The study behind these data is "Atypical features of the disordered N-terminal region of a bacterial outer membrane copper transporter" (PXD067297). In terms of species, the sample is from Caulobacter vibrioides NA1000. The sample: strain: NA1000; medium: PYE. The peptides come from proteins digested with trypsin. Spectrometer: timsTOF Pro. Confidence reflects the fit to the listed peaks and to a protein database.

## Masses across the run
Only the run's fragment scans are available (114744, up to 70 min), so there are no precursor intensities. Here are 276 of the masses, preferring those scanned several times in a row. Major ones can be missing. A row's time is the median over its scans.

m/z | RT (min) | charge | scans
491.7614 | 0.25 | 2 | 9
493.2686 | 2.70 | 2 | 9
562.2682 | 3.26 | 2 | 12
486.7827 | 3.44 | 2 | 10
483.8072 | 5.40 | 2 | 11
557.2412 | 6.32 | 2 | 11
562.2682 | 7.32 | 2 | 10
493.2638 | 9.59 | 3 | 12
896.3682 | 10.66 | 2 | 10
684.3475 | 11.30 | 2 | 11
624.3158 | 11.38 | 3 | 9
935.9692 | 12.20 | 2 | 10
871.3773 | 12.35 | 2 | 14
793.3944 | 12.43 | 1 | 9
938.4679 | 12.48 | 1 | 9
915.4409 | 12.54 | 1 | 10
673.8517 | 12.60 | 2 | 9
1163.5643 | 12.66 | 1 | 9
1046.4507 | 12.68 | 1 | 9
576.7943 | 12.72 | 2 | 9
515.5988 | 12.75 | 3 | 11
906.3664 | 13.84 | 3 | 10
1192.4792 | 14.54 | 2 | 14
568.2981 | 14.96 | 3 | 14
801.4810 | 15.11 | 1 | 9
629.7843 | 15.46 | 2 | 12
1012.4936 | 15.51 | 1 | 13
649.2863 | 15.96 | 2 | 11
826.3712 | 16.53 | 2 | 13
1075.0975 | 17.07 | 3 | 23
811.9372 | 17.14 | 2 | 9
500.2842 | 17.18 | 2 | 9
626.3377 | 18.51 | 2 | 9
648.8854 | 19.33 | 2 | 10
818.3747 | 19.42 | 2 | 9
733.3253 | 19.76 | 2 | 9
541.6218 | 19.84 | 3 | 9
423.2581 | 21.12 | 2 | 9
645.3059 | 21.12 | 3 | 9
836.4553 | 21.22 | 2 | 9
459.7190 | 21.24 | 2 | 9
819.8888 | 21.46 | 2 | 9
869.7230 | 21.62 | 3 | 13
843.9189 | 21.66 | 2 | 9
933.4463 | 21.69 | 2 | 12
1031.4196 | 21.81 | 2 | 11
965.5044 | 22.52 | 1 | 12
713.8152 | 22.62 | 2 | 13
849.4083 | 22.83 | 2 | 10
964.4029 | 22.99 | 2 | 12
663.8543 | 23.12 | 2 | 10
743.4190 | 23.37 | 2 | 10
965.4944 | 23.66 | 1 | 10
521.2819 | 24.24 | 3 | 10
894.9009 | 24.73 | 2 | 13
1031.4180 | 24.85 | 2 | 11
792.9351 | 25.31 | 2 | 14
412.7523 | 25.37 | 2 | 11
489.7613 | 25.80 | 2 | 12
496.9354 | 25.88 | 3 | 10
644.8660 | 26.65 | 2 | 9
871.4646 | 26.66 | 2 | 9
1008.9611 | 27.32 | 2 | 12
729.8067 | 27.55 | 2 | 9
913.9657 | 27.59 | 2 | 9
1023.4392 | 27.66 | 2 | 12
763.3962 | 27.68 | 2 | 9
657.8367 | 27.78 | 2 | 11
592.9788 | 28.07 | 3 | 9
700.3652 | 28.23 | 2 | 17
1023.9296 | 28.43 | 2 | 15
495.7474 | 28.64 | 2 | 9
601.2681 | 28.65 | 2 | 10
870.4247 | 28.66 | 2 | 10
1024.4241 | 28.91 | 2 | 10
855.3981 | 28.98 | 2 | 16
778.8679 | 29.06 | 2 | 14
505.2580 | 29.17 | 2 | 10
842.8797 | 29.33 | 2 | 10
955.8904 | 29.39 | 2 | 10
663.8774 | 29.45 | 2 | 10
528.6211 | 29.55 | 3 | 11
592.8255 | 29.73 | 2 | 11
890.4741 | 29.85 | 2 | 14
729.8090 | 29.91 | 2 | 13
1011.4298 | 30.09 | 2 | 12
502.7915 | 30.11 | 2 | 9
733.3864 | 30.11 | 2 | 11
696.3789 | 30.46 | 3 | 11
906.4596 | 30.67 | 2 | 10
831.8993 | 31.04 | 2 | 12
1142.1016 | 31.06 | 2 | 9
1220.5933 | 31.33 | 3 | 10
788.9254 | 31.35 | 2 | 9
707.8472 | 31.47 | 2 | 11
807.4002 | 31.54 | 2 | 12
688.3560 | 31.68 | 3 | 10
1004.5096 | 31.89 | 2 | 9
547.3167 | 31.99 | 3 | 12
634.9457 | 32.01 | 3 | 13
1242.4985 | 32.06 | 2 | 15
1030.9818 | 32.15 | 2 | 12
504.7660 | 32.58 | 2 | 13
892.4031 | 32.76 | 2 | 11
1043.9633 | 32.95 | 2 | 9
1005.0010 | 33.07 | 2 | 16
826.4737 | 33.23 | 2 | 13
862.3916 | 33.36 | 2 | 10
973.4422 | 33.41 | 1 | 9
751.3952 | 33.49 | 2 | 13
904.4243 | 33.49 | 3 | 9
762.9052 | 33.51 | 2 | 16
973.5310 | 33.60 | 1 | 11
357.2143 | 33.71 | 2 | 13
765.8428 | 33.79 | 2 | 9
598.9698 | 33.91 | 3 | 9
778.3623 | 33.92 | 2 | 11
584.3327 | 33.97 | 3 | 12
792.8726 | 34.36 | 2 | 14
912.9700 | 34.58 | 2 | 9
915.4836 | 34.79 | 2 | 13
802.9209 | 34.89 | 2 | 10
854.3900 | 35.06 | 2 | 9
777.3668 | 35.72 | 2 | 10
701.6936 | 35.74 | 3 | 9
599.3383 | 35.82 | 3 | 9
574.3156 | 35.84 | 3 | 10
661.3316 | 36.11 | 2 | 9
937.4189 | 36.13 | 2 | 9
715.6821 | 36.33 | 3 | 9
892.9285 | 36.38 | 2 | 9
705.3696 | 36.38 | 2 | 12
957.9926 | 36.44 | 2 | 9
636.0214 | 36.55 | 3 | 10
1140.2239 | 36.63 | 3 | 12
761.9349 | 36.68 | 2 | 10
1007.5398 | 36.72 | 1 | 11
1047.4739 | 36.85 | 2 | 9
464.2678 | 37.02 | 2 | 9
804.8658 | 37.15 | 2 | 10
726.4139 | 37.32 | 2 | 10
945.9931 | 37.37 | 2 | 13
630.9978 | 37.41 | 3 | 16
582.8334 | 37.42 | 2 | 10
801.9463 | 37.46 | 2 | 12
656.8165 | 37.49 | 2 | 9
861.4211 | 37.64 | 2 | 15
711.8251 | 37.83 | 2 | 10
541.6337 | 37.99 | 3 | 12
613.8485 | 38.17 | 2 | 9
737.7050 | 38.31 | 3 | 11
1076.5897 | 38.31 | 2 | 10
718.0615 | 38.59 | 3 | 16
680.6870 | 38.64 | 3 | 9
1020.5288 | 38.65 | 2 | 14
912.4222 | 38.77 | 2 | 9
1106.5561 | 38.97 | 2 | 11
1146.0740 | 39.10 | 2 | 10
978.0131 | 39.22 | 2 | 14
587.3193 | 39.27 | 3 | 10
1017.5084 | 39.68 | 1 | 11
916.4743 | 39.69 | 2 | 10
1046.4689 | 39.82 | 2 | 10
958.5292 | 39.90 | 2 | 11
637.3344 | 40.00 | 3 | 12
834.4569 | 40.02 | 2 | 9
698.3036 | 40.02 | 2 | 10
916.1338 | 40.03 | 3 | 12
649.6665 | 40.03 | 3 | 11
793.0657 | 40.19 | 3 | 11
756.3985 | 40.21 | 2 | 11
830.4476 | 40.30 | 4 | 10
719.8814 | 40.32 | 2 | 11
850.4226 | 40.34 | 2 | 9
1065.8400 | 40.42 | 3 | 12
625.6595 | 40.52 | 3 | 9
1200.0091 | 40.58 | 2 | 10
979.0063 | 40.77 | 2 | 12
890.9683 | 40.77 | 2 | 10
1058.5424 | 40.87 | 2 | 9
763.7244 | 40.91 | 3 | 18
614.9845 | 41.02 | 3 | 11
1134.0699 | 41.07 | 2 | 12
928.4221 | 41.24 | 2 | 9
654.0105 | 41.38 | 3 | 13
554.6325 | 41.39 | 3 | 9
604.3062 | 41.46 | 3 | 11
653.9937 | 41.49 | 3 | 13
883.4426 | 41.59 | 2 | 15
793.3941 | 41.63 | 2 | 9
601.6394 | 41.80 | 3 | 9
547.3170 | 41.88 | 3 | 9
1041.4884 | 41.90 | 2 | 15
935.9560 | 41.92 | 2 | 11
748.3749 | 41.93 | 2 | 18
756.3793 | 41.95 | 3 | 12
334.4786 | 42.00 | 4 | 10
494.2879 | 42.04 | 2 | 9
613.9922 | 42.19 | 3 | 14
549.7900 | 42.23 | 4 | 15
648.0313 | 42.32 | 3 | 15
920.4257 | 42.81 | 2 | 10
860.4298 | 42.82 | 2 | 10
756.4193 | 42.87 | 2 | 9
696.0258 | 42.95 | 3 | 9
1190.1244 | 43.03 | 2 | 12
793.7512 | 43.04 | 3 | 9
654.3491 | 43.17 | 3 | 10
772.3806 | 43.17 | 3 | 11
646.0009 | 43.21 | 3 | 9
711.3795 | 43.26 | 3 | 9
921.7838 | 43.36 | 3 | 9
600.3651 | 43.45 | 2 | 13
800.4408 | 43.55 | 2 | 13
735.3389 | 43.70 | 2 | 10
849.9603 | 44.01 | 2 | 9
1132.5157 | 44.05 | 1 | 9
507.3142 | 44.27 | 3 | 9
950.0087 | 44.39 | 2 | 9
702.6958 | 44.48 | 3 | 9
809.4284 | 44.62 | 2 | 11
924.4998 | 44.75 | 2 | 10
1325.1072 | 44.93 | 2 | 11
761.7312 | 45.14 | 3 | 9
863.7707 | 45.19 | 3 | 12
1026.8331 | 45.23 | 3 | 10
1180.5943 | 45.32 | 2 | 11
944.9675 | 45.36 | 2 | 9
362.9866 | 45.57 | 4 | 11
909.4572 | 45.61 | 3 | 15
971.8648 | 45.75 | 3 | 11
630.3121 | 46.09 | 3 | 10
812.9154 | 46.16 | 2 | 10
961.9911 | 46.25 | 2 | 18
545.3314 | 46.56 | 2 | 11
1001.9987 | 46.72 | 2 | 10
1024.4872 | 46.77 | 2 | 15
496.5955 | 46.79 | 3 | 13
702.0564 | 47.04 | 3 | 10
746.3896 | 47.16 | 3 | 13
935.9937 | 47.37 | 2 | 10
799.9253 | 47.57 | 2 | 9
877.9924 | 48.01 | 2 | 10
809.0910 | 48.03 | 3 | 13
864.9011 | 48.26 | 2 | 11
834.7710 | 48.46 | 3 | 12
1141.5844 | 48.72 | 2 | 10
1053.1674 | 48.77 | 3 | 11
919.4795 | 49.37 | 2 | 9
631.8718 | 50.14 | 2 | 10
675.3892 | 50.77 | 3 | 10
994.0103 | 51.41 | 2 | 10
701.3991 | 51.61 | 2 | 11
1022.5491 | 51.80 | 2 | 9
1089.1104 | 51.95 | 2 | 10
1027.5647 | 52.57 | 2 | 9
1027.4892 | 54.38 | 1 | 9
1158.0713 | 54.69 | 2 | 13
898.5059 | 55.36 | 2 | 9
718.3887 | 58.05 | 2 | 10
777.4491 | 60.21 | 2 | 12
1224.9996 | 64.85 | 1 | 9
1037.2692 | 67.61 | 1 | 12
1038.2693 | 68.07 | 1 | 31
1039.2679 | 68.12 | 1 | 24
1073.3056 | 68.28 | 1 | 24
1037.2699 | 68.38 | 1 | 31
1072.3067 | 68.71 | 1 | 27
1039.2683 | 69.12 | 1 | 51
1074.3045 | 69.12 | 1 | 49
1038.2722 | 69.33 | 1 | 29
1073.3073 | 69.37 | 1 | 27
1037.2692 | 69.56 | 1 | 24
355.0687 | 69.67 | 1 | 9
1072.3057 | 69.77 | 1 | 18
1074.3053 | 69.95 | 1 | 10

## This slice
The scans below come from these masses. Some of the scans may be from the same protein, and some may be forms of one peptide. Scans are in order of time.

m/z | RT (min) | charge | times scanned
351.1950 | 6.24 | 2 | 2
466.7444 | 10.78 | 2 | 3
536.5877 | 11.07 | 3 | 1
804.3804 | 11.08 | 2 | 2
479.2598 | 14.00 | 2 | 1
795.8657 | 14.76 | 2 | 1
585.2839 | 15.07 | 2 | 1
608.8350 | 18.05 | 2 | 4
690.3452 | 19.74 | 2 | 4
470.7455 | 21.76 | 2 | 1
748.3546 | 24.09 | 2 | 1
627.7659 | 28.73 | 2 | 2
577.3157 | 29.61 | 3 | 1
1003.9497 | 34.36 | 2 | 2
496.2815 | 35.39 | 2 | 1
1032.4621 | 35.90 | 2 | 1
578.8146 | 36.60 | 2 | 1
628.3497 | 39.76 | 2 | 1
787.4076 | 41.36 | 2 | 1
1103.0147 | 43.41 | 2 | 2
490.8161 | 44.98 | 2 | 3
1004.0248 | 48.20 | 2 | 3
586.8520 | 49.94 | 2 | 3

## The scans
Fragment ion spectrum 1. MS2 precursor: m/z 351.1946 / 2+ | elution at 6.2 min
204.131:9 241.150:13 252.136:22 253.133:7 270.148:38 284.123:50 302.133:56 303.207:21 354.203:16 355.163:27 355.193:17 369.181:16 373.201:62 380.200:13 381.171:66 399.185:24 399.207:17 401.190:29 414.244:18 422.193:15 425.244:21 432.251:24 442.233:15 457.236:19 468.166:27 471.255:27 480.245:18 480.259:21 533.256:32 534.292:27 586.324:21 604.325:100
Candidate sequences: unknown

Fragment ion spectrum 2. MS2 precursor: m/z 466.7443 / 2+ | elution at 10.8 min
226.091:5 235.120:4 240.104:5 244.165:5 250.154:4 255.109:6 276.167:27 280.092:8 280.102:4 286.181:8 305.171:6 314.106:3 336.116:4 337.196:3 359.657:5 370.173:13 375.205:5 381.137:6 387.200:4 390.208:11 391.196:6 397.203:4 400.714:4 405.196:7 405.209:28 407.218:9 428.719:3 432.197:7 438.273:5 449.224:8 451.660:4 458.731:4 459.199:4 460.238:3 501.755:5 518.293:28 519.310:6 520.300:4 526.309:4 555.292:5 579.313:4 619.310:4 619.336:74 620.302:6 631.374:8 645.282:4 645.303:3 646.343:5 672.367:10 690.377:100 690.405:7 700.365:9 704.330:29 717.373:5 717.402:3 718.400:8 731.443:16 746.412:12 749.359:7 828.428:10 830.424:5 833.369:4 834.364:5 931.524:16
Candidate sequences:
#1 NQATIETR, probability 99%
From: Parvulin-like PPIase (CCNA_01759, A0A0H3C8Y4)
Ion assignments: 276.167: y2 +TR; 405.209: y3 +E; 518.293: y4 +I; 619.336: y5 +T; 690.377: y6 +A; 387.200: y3-H2O; 672.367: y6-H2O; 400.714: y7-H2O^2

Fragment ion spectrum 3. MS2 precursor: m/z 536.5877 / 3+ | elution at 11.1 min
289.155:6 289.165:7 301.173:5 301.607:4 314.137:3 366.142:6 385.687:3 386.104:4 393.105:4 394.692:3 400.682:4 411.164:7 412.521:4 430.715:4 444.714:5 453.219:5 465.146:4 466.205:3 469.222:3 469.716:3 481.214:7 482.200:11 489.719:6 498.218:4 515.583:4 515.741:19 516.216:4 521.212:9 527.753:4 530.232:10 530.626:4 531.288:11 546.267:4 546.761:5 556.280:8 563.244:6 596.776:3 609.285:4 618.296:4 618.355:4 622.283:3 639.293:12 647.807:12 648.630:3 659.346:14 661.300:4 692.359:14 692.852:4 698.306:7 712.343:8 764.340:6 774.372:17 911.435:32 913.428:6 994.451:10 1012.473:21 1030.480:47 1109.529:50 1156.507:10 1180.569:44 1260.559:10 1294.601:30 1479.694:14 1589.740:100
Candidate sequences:
#1 QGGANAPTHDQIENR, probability 99%
From: Parvulin-like PPIase (CCNA_01759, A0A0H3C8Y4)
Ion assignments: 289.165: y2 +NR; 531.288: y4 +IE; 659.346: y5 +Q; 774.372: y6 +D; 911.435: y7 +H; 1012.473: y8 +T; 1109.529: y9 +P; 1180.569: y10 +A; 1294.601: y11 +N; 647.807: y11^2; 1479.694: y14 +GGA; 546.267: y9-H2O^2; 546.761: y9-NH3^2; 639.293: y11-NH3^2; 411.164: b5-NH3; 481.214: b6-H2O; 482.200: b6-NH3; 466.205: b10-H2O^2; 530.232: b11-H2O^2

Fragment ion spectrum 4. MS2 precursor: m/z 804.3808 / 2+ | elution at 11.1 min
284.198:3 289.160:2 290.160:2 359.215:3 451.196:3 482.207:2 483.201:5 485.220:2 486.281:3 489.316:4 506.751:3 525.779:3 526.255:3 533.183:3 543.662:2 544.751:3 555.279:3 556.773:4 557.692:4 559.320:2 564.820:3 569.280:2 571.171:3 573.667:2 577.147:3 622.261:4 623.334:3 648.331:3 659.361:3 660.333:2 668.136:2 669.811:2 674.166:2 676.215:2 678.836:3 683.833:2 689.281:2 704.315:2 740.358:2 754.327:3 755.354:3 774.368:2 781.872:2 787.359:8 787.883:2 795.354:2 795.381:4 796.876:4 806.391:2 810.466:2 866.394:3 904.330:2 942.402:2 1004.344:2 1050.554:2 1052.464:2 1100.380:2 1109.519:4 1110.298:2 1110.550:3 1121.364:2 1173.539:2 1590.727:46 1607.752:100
The same neutral mass as scan 3, in a different charge state and at about the same time. Shared peaks include scan 3's y2, y6 and y9.
Candidate sequences:
#1 QGGANAPTHDQIENR, probability 90%
From: Parvulin-like PPIase (CCNA_01759, A0A0H3C8Y4)
Ion assignments: 289.160: y2 +NR; 774.368: y6; 506.751: y8^2 +TH; 1109.519: y9 +P; 555.279: y9^2; 740.358: y14^2; 482.207: b6-NH3; 1173.539: b12-NH3; 795.381: parent-H2O^2; 1607.752: parent

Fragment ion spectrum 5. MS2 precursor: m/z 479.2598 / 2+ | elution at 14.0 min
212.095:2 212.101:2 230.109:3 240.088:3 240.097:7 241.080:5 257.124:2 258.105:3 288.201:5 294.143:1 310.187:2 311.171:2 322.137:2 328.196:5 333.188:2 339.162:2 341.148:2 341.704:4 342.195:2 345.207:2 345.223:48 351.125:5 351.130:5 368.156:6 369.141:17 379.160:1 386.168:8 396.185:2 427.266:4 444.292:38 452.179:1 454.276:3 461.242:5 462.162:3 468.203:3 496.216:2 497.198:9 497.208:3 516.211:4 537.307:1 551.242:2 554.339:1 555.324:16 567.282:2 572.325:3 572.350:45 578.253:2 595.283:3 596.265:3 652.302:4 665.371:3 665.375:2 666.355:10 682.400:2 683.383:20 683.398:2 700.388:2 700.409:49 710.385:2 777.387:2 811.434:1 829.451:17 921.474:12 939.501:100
Candidate sequences:
#1 QEQQVGLR, probability 99%
From: Type I secretion outer membrane protein rsaFb (rsaFb, A0A0H3C7S5)
Ion assignments: 288.201: y2 +LR; 345.223: y3 +G; 444.292: y4 +V; 572.350: y5 +Q; 700.409: y6 +Q; 829.451: y7 +E; 258.105: b2 +QE; 386.168: b3 +Q; 328.196: y3-NH3; 427.266: y4-NH3; 555.324: y5-NH3; 683.383: y6-NH3; 342.195: y6-NH3^2; 811.434: y7-H2O; 240.097: b2-H2O; 241.080: b2-NH3; 368.156: b3-H2O; 369.141: b3-NH3; 496.216: b4-H2O; 497.198: b4-NH3; 595.283: b5-H2O; 596.265: b5-NH3; 652.302: b6-H2O; 257.124: int QQ

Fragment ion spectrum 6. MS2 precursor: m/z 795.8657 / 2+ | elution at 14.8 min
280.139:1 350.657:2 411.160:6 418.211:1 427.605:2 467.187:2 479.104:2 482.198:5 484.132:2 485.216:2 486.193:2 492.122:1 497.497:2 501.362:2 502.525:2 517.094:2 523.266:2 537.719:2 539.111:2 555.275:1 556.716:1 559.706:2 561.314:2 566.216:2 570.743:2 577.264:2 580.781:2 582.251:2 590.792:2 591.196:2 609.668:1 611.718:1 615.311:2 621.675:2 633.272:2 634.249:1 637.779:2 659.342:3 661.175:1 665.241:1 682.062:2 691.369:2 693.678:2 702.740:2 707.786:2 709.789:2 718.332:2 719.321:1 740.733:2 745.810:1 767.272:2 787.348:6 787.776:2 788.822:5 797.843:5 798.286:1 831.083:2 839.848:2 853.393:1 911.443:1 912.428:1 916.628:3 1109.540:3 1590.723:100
Against scan 3, the neutral mass is about 17.02 Da lighter. The peaks in common include scan 3's y5, y7 and y9.
Candidate sequences:
#1 [Gln->pyro-Glu]-QGGANAPTHDQIENR, probability 90%
From: Parvulin-like PPIase (CCNA_01759, A0A0H3C8Y4)
Ion assignments: 418.211: y3 +ENR; 659.342: y5 +QI; 911.443: y7 +HD; 1109.540: y9 +PT; 555.275: y9^2; 590.792: y10^2 +A; 411.160: b5; 482.198: b6 +A; 787.348: parent-NH3^2

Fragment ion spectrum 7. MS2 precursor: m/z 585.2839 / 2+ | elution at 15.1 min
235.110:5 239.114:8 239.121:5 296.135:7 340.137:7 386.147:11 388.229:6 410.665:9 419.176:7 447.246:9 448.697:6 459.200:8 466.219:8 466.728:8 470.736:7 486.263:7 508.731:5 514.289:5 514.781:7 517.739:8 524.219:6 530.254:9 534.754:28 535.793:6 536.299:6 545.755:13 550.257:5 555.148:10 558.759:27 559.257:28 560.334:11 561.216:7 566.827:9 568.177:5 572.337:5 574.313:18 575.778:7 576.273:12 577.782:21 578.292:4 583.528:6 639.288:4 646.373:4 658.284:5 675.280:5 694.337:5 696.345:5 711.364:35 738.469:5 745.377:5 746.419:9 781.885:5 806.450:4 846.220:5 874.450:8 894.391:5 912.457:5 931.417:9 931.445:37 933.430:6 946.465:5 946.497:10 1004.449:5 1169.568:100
Candidate sequences:
#1 THGYHWNVR, probability 99%
From: Non-specific DNA-binding protein Dps/iron-binding ferritin-like antioxidant protein/ferroxidase (CCNA_02966, A0A0H3CBW7)
Ion assignments: 388.229: y3 +NVR; 574.313: y4 +W; 711.364: y5 +H; 931.445: y7 +GY; 534.754: y8^2 +H; 239.114: b2 +TH; 296.135: b3 +G; 459.200: b4 +Y; 448.697: b7^2 +HWN; 694.337: y5-NH3; 576.273: parent-H2O^2

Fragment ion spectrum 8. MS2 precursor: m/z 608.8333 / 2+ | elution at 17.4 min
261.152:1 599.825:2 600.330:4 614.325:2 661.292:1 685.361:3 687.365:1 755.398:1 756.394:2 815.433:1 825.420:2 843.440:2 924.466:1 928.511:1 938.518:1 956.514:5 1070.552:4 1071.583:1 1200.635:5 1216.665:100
Candidate sequences:
#1 QRTDIAASLNK, probability 99%
From: Non-specific DNA-binding protein Dps/iron-binding ferritin-like antioxidant protein/ferroxidase (CCNA_02966, A0A0H3CBW7)
Ion assignments: 261.152: y2 +NK; 614.325: b5; 685.361: b6 +A; 756.394: b7 +A; 843.440: b8 +S; 956.514: b9 +L; 1070.552: b10 +N; 1071.583: y10-NH3; 825.420: b8-H2O; 938.518: b9-H2O; 815.433: a8; 599.825: parent-H2O^2; 600.330: parent-NH3^2; 1216.665: parent

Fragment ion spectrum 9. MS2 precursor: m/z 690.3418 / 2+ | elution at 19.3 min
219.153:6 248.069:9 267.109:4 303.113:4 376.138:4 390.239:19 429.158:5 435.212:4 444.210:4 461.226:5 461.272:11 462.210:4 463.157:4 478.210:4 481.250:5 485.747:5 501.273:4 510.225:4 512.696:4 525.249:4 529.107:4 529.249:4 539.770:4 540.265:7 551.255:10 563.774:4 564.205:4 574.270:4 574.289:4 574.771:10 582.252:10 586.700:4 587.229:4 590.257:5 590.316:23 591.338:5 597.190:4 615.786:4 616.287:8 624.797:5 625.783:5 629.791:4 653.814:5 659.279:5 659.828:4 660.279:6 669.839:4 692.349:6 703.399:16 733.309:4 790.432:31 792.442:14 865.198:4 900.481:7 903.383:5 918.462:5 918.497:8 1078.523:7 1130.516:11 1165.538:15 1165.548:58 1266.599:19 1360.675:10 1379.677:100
Candidate sequences:
#1 ITSC[Carbamidomethyl]QSLEATAAK, probability 99%
From: Parvulin-like PPIase (CCNA_01759, A0A0H3C8Y4)
Ion assignments: 390.239: y4; 461.272: y5 +A; 590.316: y6 +E; 703.399: y7 +L; 790.432: y8 +S; 918.497: y9 +Q; 1078.523: y10 +C[Carbamidomethyl]; 539.770: y10^2; 1165.548: y11 +S; 1266.599: y12 +T; 462.210: b4; 590.257: b5 +Q; 900.481: y9-H2O; 574.270: y11-H2O^2; 574.771: y11-NH3^2; 624.797: y12-H2O^2; 659.279: b6-H2O; 660.279: b6-NH3; 1379.677: parent; 248.069: int SC[Carbamidomethyl]

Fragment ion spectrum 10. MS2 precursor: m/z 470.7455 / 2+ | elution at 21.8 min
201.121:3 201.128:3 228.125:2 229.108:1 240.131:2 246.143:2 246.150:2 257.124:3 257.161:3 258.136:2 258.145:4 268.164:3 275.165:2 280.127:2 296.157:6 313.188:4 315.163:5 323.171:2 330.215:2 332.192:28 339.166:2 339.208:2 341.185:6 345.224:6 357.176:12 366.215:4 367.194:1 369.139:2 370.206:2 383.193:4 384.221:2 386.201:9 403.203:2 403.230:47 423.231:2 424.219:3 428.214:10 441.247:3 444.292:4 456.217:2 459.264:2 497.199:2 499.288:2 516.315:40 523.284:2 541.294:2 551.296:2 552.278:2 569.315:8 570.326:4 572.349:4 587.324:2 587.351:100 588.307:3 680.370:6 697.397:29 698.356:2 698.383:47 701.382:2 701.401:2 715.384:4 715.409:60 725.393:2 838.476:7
Relative to scan 5, the neutral mass is about 17.03 Da lighter. Shared peaks include that scan's y3, y4 and y5. Moved by the same mass: that scan's b3 to 369.139.
Candidate sequences:
#1 [Gln->pyro-Glu]-QEQQVGLR, probability 90%
From: Type I secretion outer membrane protein rsaFb (rsaFb, A0A0H3C7S5)
Ion assignments: 345.224: y3 +GLR; 444.292: y4 +V; 572.349: y5 +Q; 369.139: b3 +[Gln->pyro-Glu]-QEQ; 497.199: b4 +Q

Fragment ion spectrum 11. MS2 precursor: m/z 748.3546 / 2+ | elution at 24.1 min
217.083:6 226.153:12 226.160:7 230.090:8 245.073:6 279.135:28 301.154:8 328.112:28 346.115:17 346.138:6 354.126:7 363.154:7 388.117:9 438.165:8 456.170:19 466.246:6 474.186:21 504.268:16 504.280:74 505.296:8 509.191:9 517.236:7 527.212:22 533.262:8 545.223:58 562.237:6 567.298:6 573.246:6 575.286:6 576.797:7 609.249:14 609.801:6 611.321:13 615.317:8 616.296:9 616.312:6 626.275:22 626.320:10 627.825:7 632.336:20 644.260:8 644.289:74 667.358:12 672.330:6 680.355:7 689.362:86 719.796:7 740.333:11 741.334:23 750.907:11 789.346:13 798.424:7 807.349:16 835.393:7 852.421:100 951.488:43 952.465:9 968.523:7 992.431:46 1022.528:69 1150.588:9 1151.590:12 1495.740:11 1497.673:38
Candidate sequences:
#1 DETQAVYGQPKPY, probability 99%
From: Zn finger TFIIB-family transcription factor (CCNA_02595, A0A0H3CCI4)
Ion assignments: 279.135: y2 +PY; 504.280: y4 +PK; 632.336: y5 +Q; 689.362: y6 +G; 852.421: y7 +Y; 951.488: y8 +V; 1022.528: y9 +A; 1150.588: y10 +Q; 626.320: y11^2 +T; 245.073: b2 +DE; 474.186: b4 +TQ; 545.223: b5 +A; 644.289: b6 +V; 807.349: b7 +Y; 992.431: b9 +GQ; 615.317: y5-NH3; 672.330: y6-NH3; 835.393: y7-NH3; 328.112: b3-H2O; 456.170: b4-H2O; 527.212: b5-H2O; 626.275: b6-H2O; 789.346: b7-H2O; 217.083: a2; 616.296: a6; 226.153: int PK; 1151.590: y10 isotope

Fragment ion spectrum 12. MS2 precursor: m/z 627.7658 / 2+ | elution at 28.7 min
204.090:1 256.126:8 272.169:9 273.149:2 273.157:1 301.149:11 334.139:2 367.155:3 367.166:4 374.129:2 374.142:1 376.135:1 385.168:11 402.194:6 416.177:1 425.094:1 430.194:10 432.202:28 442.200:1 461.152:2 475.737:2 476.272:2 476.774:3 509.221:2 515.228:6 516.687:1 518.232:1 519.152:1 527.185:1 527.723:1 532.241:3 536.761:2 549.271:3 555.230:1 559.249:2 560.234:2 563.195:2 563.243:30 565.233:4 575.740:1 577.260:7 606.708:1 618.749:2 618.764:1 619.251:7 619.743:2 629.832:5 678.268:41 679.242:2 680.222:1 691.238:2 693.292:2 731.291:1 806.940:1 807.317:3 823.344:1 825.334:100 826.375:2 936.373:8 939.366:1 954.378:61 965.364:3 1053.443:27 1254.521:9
Candidate sequences:
#1 SNVEFDMC[Carbamidomethyl]PR, probability 99%
From: Zn finger TFIIB-family transcription factor (CCNA_02595, A0A0H3CCI4)
Ion assignments: 272.169: y2 +PR; 432.202: y3 +C[Carbamidomethyl]; 563.243: y4 +M; 678.268: y5 +D; 825.334: y6 +F; 954.378: y7 +E; 1053.443: y8 +V; 301.149: b3 +SNV; 430.194: b4 +E; 577.260: b5 +F; 807.317: y6-H2O; 936.373: y7-H2O; 575.740: y9-NH3^2; 559.249: b5-H2O; 560.234: b5-NH3; 273.157: a3; 618.764: parent-H2O^2; 619.251: parent-NH3^2; 1254.521: parent

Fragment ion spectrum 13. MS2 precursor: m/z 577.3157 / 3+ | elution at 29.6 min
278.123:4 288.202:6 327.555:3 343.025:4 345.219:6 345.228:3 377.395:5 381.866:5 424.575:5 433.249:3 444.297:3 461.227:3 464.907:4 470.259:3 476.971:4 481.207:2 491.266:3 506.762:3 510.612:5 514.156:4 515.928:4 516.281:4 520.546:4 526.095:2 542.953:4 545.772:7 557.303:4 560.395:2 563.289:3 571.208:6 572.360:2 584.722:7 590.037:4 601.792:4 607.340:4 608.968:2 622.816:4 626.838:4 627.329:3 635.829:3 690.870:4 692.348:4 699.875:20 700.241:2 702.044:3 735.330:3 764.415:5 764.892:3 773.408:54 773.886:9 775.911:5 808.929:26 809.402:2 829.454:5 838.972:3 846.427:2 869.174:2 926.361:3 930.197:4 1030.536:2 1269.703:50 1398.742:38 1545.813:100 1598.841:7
Against scan 5, the neutral mass is about 772.42 Da heavier. Shared peaks include that scan's y2, y3, y4, y5 and y7. Moved by the same mass: that scan's b2 to 1030.536 (b9 here).
Candidate sequences:
#1 IAFEGVRQEQQVGLR, probability 99%
From: Type I secretion outer membrane protein rsaFb (rsaFb, A0A0H3C7S5)
Ion assignments: 288.202: y2 +LR; 345.228: y3 +G; 444.297: y4 +V; 572.360: y5 +Q; 829.454: y7 +EQ; 557.303: y9^2 +RQ; 1269.703: y11 +GV; 1398.742: y12 +E; 699.875: y12^2; 1545.813: y13 +F; 773.408: y13^2; 808.929: y14^2 +A; 1030.536: b9; 470.259: y8-H2O^2; 626.838: y11-NH3^2; 690.870: y12-H2O^2; 764.415: y13-H2O^2; 764.892: y13-NH3^2; 1598.841: y14-H2O; 506.762: b9-H2O^2

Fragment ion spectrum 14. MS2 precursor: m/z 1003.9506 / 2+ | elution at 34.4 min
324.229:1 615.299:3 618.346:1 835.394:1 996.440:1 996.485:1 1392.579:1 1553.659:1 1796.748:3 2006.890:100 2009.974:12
Candidate sequences:
#1 PLLMC[Carbamidomethyl]PNC[Carbamidomethyl]DASMQSVQR, probability 80%
#2 PLLMC[Carbamidomethyl]PNC[Carbamidomethyl]DASM[Oxidation]QAVQR, probability 10%
From: Zn finger TFIIB-family transcription factor (CCNA_02595, A0A0H3CCI4), if the peptide is right
Ion assignments, assuming the first: 835.394: y7; 1392.579: y12; 1796.748: y15 +LMC[Carbamidomethyl]; 324.229: b3 +PLL; 615.299: b5 +MC[Carbamidomethyl]; 2006.890: parent

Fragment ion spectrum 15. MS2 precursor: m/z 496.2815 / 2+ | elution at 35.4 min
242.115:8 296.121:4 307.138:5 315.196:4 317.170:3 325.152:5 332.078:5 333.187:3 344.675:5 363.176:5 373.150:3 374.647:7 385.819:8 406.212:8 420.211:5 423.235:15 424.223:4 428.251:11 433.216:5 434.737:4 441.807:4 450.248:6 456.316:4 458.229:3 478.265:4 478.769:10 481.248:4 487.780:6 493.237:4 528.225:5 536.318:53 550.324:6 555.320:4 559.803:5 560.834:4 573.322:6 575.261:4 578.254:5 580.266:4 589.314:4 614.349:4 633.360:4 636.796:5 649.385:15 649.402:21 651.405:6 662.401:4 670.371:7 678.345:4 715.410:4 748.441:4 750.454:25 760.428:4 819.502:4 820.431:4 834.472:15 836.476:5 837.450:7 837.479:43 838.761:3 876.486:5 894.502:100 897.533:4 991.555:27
Candidate sequences:
#1 PGSTLLTFR, probability 80%
#2 PGSTILTFR, probability 15%
From: Acetyltransferase (CCNA_00914, A0A0H3C5W8)
Ion assignments, assuming the first: 423.235: y3 +TFR; 536.318: y4 +L; 649.402: y5 +L; 750.454: y6 +T; 837.479: y7 +S; 894.502: y8 +G; 242.115: b3 +PGS; 670.371: b7; 406.212: y3-NH3; 876.486: y8-H2O; 325.152: b4-H2O; 991.555: parent

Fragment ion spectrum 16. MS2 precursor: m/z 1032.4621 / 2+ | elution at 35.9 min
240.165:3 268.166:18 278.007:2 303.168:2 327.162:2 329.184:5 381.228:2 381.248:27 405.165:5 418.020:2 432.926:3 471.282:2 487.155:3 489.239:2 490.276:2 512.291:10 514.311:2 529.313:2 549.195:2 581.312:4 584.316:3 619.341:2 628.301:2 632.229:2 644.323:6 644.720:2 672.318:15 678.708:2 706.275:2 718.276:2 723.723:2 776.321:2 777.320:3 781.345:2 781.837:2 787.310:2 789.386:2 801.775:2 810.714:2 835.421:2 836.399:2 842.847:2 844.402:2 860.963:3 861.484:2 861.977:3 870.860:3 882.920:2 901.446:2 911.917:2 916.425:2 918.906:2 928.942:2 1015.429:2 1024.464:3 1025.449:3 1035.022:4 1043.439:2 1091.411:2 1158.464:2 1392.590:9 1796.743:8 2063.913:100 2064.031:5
Candidate sequences:
#1 [Carbamidomethyl]-PLLMC[Carbamidomethyl]PNC[Carbamidomethyl]DASMQSVQR, probability 40%
#2 none of these, probability 60%
From: Zn finger TFIIB-family transcription factor (CCNA_02595, A0A0H3CCI4), if the peptide is right
Ion assignments: 1392.590: y12; 1796.743: y15 +LMC[Carbamidomethyl]; 268.166: b2 +[Carbamidomethyl]-PL; 381.248: b3 +L; 512.291: b4 +M; 672.318: b5 +C[Carbamidomethyl]; 1043.439: b8 +PNC[Carbamidomethyl]; 1158.464: b9 +D; 240.165: a2; 644.323: a5; 2063.913: parent; 487.155: int PNC[Carbamidomethyl]D

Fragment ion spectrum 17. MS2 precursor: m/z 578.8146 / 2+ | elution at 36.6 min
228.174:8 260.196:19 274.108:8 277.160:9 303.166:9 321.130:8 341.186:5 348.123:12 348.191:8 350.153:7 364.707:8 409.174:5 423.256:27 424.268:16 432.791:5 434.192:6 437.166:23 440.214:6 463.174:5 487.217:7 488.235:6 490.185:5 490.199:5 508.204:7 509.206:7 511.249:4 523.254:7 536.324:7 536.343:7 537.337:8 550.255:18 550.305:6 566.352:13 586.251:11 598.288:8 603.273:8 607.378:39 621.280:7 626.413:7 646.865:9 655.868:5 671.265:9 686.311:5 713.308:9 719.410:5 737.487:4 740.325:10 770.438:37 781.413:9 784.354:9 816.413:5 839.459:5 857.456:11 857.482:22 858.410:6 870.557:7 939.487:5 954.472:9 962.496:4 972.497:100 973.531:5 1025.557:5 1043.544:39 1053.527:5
Candidate sequences:
#1 LADSYALYLK, probability 99%
From: Non-specific DNA-binding protein Dps/iron-binding ferritin-like antioxidant protein/ferroxidase (CCNA_02966, A0A0H3CBW7)
Ion assignments: 260.196: y2 +LK; 423.256: y3 +Y; 536.343: y4 +L; 607.378: y5 +A; 770.438: y6 +Y; 857.482: y7 +S; 972.497: y8 +D; 1043.544: y9 +A; 550.255: b5; 621.280: b6 +A; 839.459: y7-H2O; 603.273: b6-H2O; 348.191: int YAL; 437.166: int ADSY; 511.249: int YALY

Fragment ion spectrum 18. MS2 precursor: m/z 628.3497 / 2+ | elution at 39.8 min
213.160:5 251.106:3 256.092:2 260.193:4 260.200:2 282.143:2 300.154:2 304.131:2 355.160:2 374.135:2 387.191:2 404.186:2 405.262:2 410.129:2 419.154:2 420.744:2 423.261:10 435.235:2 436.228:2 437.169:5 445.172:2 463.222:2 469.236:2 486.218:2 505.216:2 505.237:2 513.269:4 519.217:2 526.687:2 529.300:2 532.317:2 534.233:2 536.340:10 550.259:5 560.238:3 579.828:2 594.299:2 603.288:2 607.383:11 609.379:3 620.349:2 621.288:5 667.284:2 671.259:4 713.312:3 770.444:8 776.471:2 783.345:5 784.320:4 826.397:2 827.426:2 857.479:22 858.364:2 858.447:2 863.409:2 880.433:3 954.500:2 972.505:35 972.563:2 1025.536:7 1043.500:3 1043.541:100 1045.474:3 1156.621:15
Compared with scan 17, the neutral mass is about 99.07 Da heavier. Recurring here: scan 17's y2, y3, y4, y5, y6, y7, y8 and y9.
Candidate sequences:
#1 VLADSYALYLK, probability 99%
From: Non-specific DNA-binding protein Dps/iron-binding ferritin-like antioxidant protein/ferroxidase (CCNA_02966, A0A0H3CBW7)
Ion assignments: 260.200: y2 +LK; 423.261: y3 +Y; 536.340: y4 +L; 607.383: y5 +A; 770.444: y6 +Y; 857.479: y7 +S; 972.505: y8 +D; 1043.541: y9 +A; 1156.621: y10 +L; 213.160: b2 +VL; 954.500: y8-H2O; 1025.536: y9-H2O; 513.269: y9-H2O^2; 300.154: int LAD; 387.191: int LADS; 437.169: int ADSY

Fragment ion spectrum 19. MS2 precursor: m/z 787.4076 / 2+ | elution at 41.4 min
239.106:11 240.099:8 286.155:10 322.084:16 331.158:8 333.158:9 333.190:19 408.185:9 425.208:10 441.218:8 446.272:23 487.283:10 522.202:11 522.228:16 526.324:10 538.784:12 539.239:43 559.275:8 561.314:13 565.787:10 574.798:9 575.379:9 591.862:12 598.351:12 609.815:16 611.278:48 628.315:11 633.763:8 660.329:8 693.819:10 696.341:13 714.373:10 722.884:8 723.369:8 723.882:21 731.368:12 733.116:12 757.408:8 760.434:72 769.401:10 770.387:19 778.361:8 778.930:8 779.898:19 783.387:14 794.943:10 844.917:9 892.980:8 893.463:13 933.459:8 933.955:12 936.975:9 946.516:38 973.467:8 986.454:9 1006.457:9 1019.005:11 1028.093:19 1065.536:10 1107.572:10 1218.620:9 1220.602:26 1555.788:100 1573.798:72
Candidate sequences:
#1 QQVSNAWSNLLASR, probability 80%
#2 none of these, probability 20%
From: Type I secretion outer membrane protein rsaFb (rsaFb, A0A0H3C7S5), if the peptide is right
Ion assignments: 333.190: y3 +ASR; 446.272: y4 +L; 760.434: y7 +SNL; 946.516: y8 +W; 1218.620: y11 +SNA; 609.815: y11^2; 723.369: y13^2 +QV; 628.315: b6; 714.373: y13-H2O^2; 240.099: b2-NH3; 425.208: b4-H2O; 611.278: b6-NH3

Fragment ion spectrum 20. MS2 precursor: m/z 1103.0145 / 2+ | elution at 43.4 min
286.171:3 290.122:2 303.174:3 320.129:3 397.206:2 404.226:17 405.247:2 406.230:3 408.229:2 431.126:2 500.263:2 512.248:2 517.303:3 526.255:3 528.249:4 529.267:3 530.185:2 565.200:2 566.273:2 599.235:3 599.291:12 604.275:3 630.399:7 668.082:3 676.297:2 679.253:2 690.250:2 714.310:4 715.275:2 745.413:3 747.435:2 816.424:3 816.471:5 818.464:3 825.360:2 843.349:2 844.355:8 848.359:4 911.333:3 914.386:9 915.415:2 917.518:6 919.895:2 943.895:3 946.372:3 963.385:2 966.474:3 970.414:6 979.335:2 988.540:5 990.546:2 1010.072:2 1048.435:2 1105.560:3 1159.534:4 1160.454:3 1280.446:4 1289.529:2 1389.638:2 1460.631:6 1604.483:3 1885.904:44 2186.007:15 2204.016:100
Candidate sequences:
#1 DAM[Oxidation]PIADDAGDEATADLLTQR, probability 85%
#2 none of these, probability 15%
From: a variant or close relative of Non-specific DNA-binding protein Dps/iron-binding ferritin-like antioxidant protein/ferroxidase (CCNA_02966, A0A0H3CBW7)
Ion assignments: 303.174: y2 +QR; 404.226: y3 +T; 517.303: y4 +L; 630.399: y5 +L; 745.413: y6 +D; 816.471: y7 +A; 917.518: y8 +T; 988.540: y9 +A

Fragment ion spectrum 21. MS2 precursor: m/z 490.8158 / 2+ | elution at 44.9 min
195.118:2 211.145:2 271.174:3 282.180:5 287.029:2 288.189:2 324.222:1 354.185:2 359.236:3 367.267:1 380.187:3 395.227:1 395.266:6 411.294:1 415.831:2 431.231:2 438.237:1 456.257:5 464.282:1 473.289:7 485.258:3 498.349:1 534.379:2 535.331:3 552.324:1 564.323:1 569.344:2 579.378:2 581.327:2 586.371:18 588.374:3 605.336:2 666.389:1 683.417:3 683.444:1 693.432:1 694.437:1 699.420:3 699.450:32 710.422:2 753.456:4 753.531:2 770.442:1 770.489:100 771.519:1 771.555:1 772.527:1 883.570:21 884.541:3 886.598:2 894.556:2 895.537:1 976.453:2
Candidate sequences:
#1 PIALLNALR, probability 90%
From: Phosphoribosylformylglycinamidine synthase subunit PurL (purL, Q9A5F0)
Ion assignments: 359.236: y3 +ALR; 473.289: y4 +N; 586.371: y5 +L; 699.450: y6 +L; 770.489: y7 +A; 883.570: y8 +I; 211.145: b2 +PI; 282.180: b3 +A; 395.266: b4 +L; 693.432: b7 +LNA; 271.174: y2-NH3; 456.257: y4-NH3; 569.344: y5-NH3; 753.456: y7-NH3

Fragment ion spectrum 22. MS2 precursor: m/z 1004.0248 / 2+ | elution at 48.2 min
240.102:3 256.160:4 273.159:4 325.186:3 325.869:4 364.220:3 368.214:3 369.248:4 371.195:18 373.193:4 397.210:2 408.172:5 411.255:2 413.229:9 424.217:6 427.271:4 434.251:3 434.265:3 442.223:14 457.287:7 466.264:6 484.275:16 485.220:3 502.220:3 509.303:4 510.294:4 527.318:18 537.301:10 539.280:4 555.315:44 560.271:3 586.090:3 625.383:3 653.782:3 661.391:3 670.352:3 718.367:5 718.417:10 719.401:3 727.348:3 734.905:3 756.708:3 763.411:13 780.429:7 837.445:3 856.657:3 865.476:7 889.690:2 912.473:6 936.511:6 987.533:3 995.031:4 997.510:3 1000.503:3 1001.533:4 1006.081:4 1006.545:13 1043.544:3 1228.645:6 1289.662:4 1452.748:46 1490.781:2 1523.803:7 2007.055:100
Candidate sequences:
#1 ALGELAPQGYAAFGNLSSLK, probability 99%
From: Non-specific DNA-binding protein Dps/iron-binding ferritin-like antioxidant protein/ferroxidase (CCNA_02966, A0A0H3CBW7)
Ion assignments: 434.265: y4; 661.391: y6 +NL; 718.417: y7 +G; 865.476: y8 +F; 936.511: y9 +A; 1452.748: y14; 1523.803: y15 +A; 371.195: b4; 484.275: b5 +L; 555.315: b6 +A; 780.429: b8 +PQ; 837.445: b9 +G; 1000.503: b10 +Y; 1289.662: b13 +AAF; 718.367: y14-NH3^2; 466.264: b5-H2O; 537.301: b6-H2O; 763.411: b8-NH3; 527.318: a6; 995.031: parent-H2O^2; 2007.055: parent

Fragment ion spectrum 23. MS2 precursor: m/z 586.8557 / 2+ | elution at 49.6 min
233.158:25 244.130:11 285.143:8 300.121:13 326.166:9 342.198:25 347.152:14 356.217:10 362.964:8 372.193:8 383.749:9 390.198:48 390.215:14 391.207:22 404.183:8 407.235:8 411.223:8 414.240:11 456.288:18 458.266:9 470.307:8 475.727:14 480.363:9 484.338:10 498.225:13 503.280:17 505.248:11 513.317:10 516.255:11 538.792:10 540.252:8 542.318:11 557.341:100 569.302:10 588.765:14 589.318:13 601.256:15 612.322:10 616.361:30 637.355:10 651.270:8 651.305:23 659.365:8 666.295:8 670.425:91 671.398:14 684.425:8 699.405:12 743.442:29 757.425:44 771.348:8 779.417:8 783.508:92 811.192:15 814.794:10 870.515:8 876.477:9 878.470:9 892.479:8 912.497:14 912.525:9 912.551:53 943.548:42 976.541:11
Candidate sequences:
#1 LFEILTIPAR, probability 99%
From: HicA-related toxin-antitoxin protein (CCNA_03983, A0A0H3IXU9)
Ion assignments: 456.288: y4; 557.341: y5 +T; 670.425: y6 +L; 783.508: y7 +I; 912.551: y8 +E; 390.198: b3 +LFE; 503.280: b4 +I; 616.361: b5 +L; 383.749: y7-NH3^2; 372.193: b3-H2O; 699.405: b6-H2O; 356.217: int EIL

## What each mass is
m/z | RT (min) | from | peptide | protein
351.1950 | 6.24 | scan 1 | no label | -
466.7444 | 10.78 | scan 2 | NQATIETR | Parvulin-like PPIase (A0A0H3C8Y4)
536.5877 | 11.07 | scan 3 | QGGANAPTHDQIENR | Parvulin-like PPIase (A0A0H3C8Y4)
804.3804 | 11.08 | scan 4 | QGGANAPTHDQIENR | Parvulin-like PPIase (A0A0H3C8Y4)
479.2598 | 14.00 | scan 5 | QEQQVGLR | rsaFb
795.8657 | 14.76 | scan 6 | [Gln->pyro-Glu]-QGGANAPTHDQIENR | Parvulin-like PPIase (A0A0H3C8Y4)
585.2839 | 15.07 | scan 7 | THGYHWNVR | Non-specific DNA-binding protein Dps/iron-binding ferritin-like antioxidant protein/ferroxidase (A0A0H3CBW7)
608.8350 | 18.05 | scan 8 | QRTDIAASLNK | Non-specific DNA-binding protein Dps/iron-binding ferritin-like antioxidant protein/ferroxidase (A0A0H3CBW7)
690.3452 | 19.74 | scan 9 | ITSC[Carbamidomethyl]QSLEATAAK | Parvulin-like PPIase (A0A0H3C8Y4)
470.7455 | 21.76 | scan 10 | [Gln->pyro-Glu]-QEQQVGLR | rsaFb
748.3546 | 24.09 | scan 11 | DETQAVYGQPKPY | Zn finger TFIIB-family transcription factor (A0A0H3CCI4)
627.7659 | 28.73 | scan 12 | SNVEFDMC[Carbamidomethyl]PR | Zn finger TFIIB-family transcription factor (A0A0H3CCI4)
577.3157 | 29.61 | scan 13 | IAFEGVRQEQQVGLR | rsaFb
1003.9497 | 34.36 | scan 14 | PLLMC[Carbamidomethyl]PNC[Carbamidomethyl]DASMQSVQR (uncertain) | Zn finger TFIIB-family transcription factor (A0A0H3CCI4), if the peptide is right
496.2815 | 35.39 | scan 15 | PGSTLLTFR (I or L uncertain) | Acetyltransferase (A0A0H3C5W8)
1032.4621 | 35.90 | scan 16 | [Carbamidomethyl]-PLLMC[Carbamidomethyl]PNC[Carbamidomethyl]DASMQSVQR (only a guess) | Zn finger TFIIB-family transcription factor (A0A0H3CCI4), if the peptide is right
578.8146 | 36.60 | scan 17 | LADSYALYLK | Non-specific DNA-binding protein Dps/iron-binding ferritin-like antioxidant protein/ferroxidase (A0A0H3CBW7)
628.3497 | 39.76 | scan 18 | VLADSYALYLK | Non-specific DNA-binding protein Dps/iron-binding ferritin-like antioxidant protein/ferroxidase (A0A0H3CBW7)
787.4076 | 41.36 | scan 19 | QQVSNAWSNLLASR (uncertain) | rsaFb, if the peptide is right
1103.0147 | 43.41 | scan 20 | DAM[Oxidation]PIADDAGDEATADLLTQR | a variant or close relative of Non-specific DNA-binding protein Dps/iron-binding ferritin-like antioxidant protein/ferroxidase (A0A0H3CBW7)
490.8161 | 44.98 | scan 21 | PIALLNALR | purL
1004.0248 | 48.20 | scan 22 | ALGELAPQGYAAFGNLSSLK | Non-specific DNA-binding protein Dps/iron-binding ferritin-like antioxidant protein/ferroxidase (A0A0H3CBW7)
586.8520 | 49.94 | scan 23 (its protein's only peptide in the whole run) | LFEILTIPAR | HicA-related toxin-antitoxin protein (A0A0H3IXU9) (rests on one peptide)

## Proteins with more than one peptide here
- Scans 2, 3, 4, 6 and 9: 3 peptides of Parvulin-like PPIase (CCNA_01759, A0A0H3C8Y4). These scans cover residues 344-356, 409-423 and 442-449 of its 449 residues.
- Scans 5, 10 and 13: 2 peptides of Type I secretion outer membrane protein rsaFb (rsaFb, A0A0H3C7S5). These scans cover residues 377-391 of its 483 residues. Scan 19 may belong here too.
- Scans 7, 8, 17, 18, 20 and 22: 6 peptides of Non-specific DNA-binding protein Dps/iron-binding ferritin-like antioxidant protein/ferroxidase (CCNA_02966, A0A0H3CBW7) or of its close relatives.
- Scans 11 and 12: 2 peptides of Zn finger TFIIB-family transcription factor (CCNA_02595, A0A0H3CCI4). These scans cover residues 19-28 and 48-60 of its 106 residues. Scans 14 and 16 may belong here too.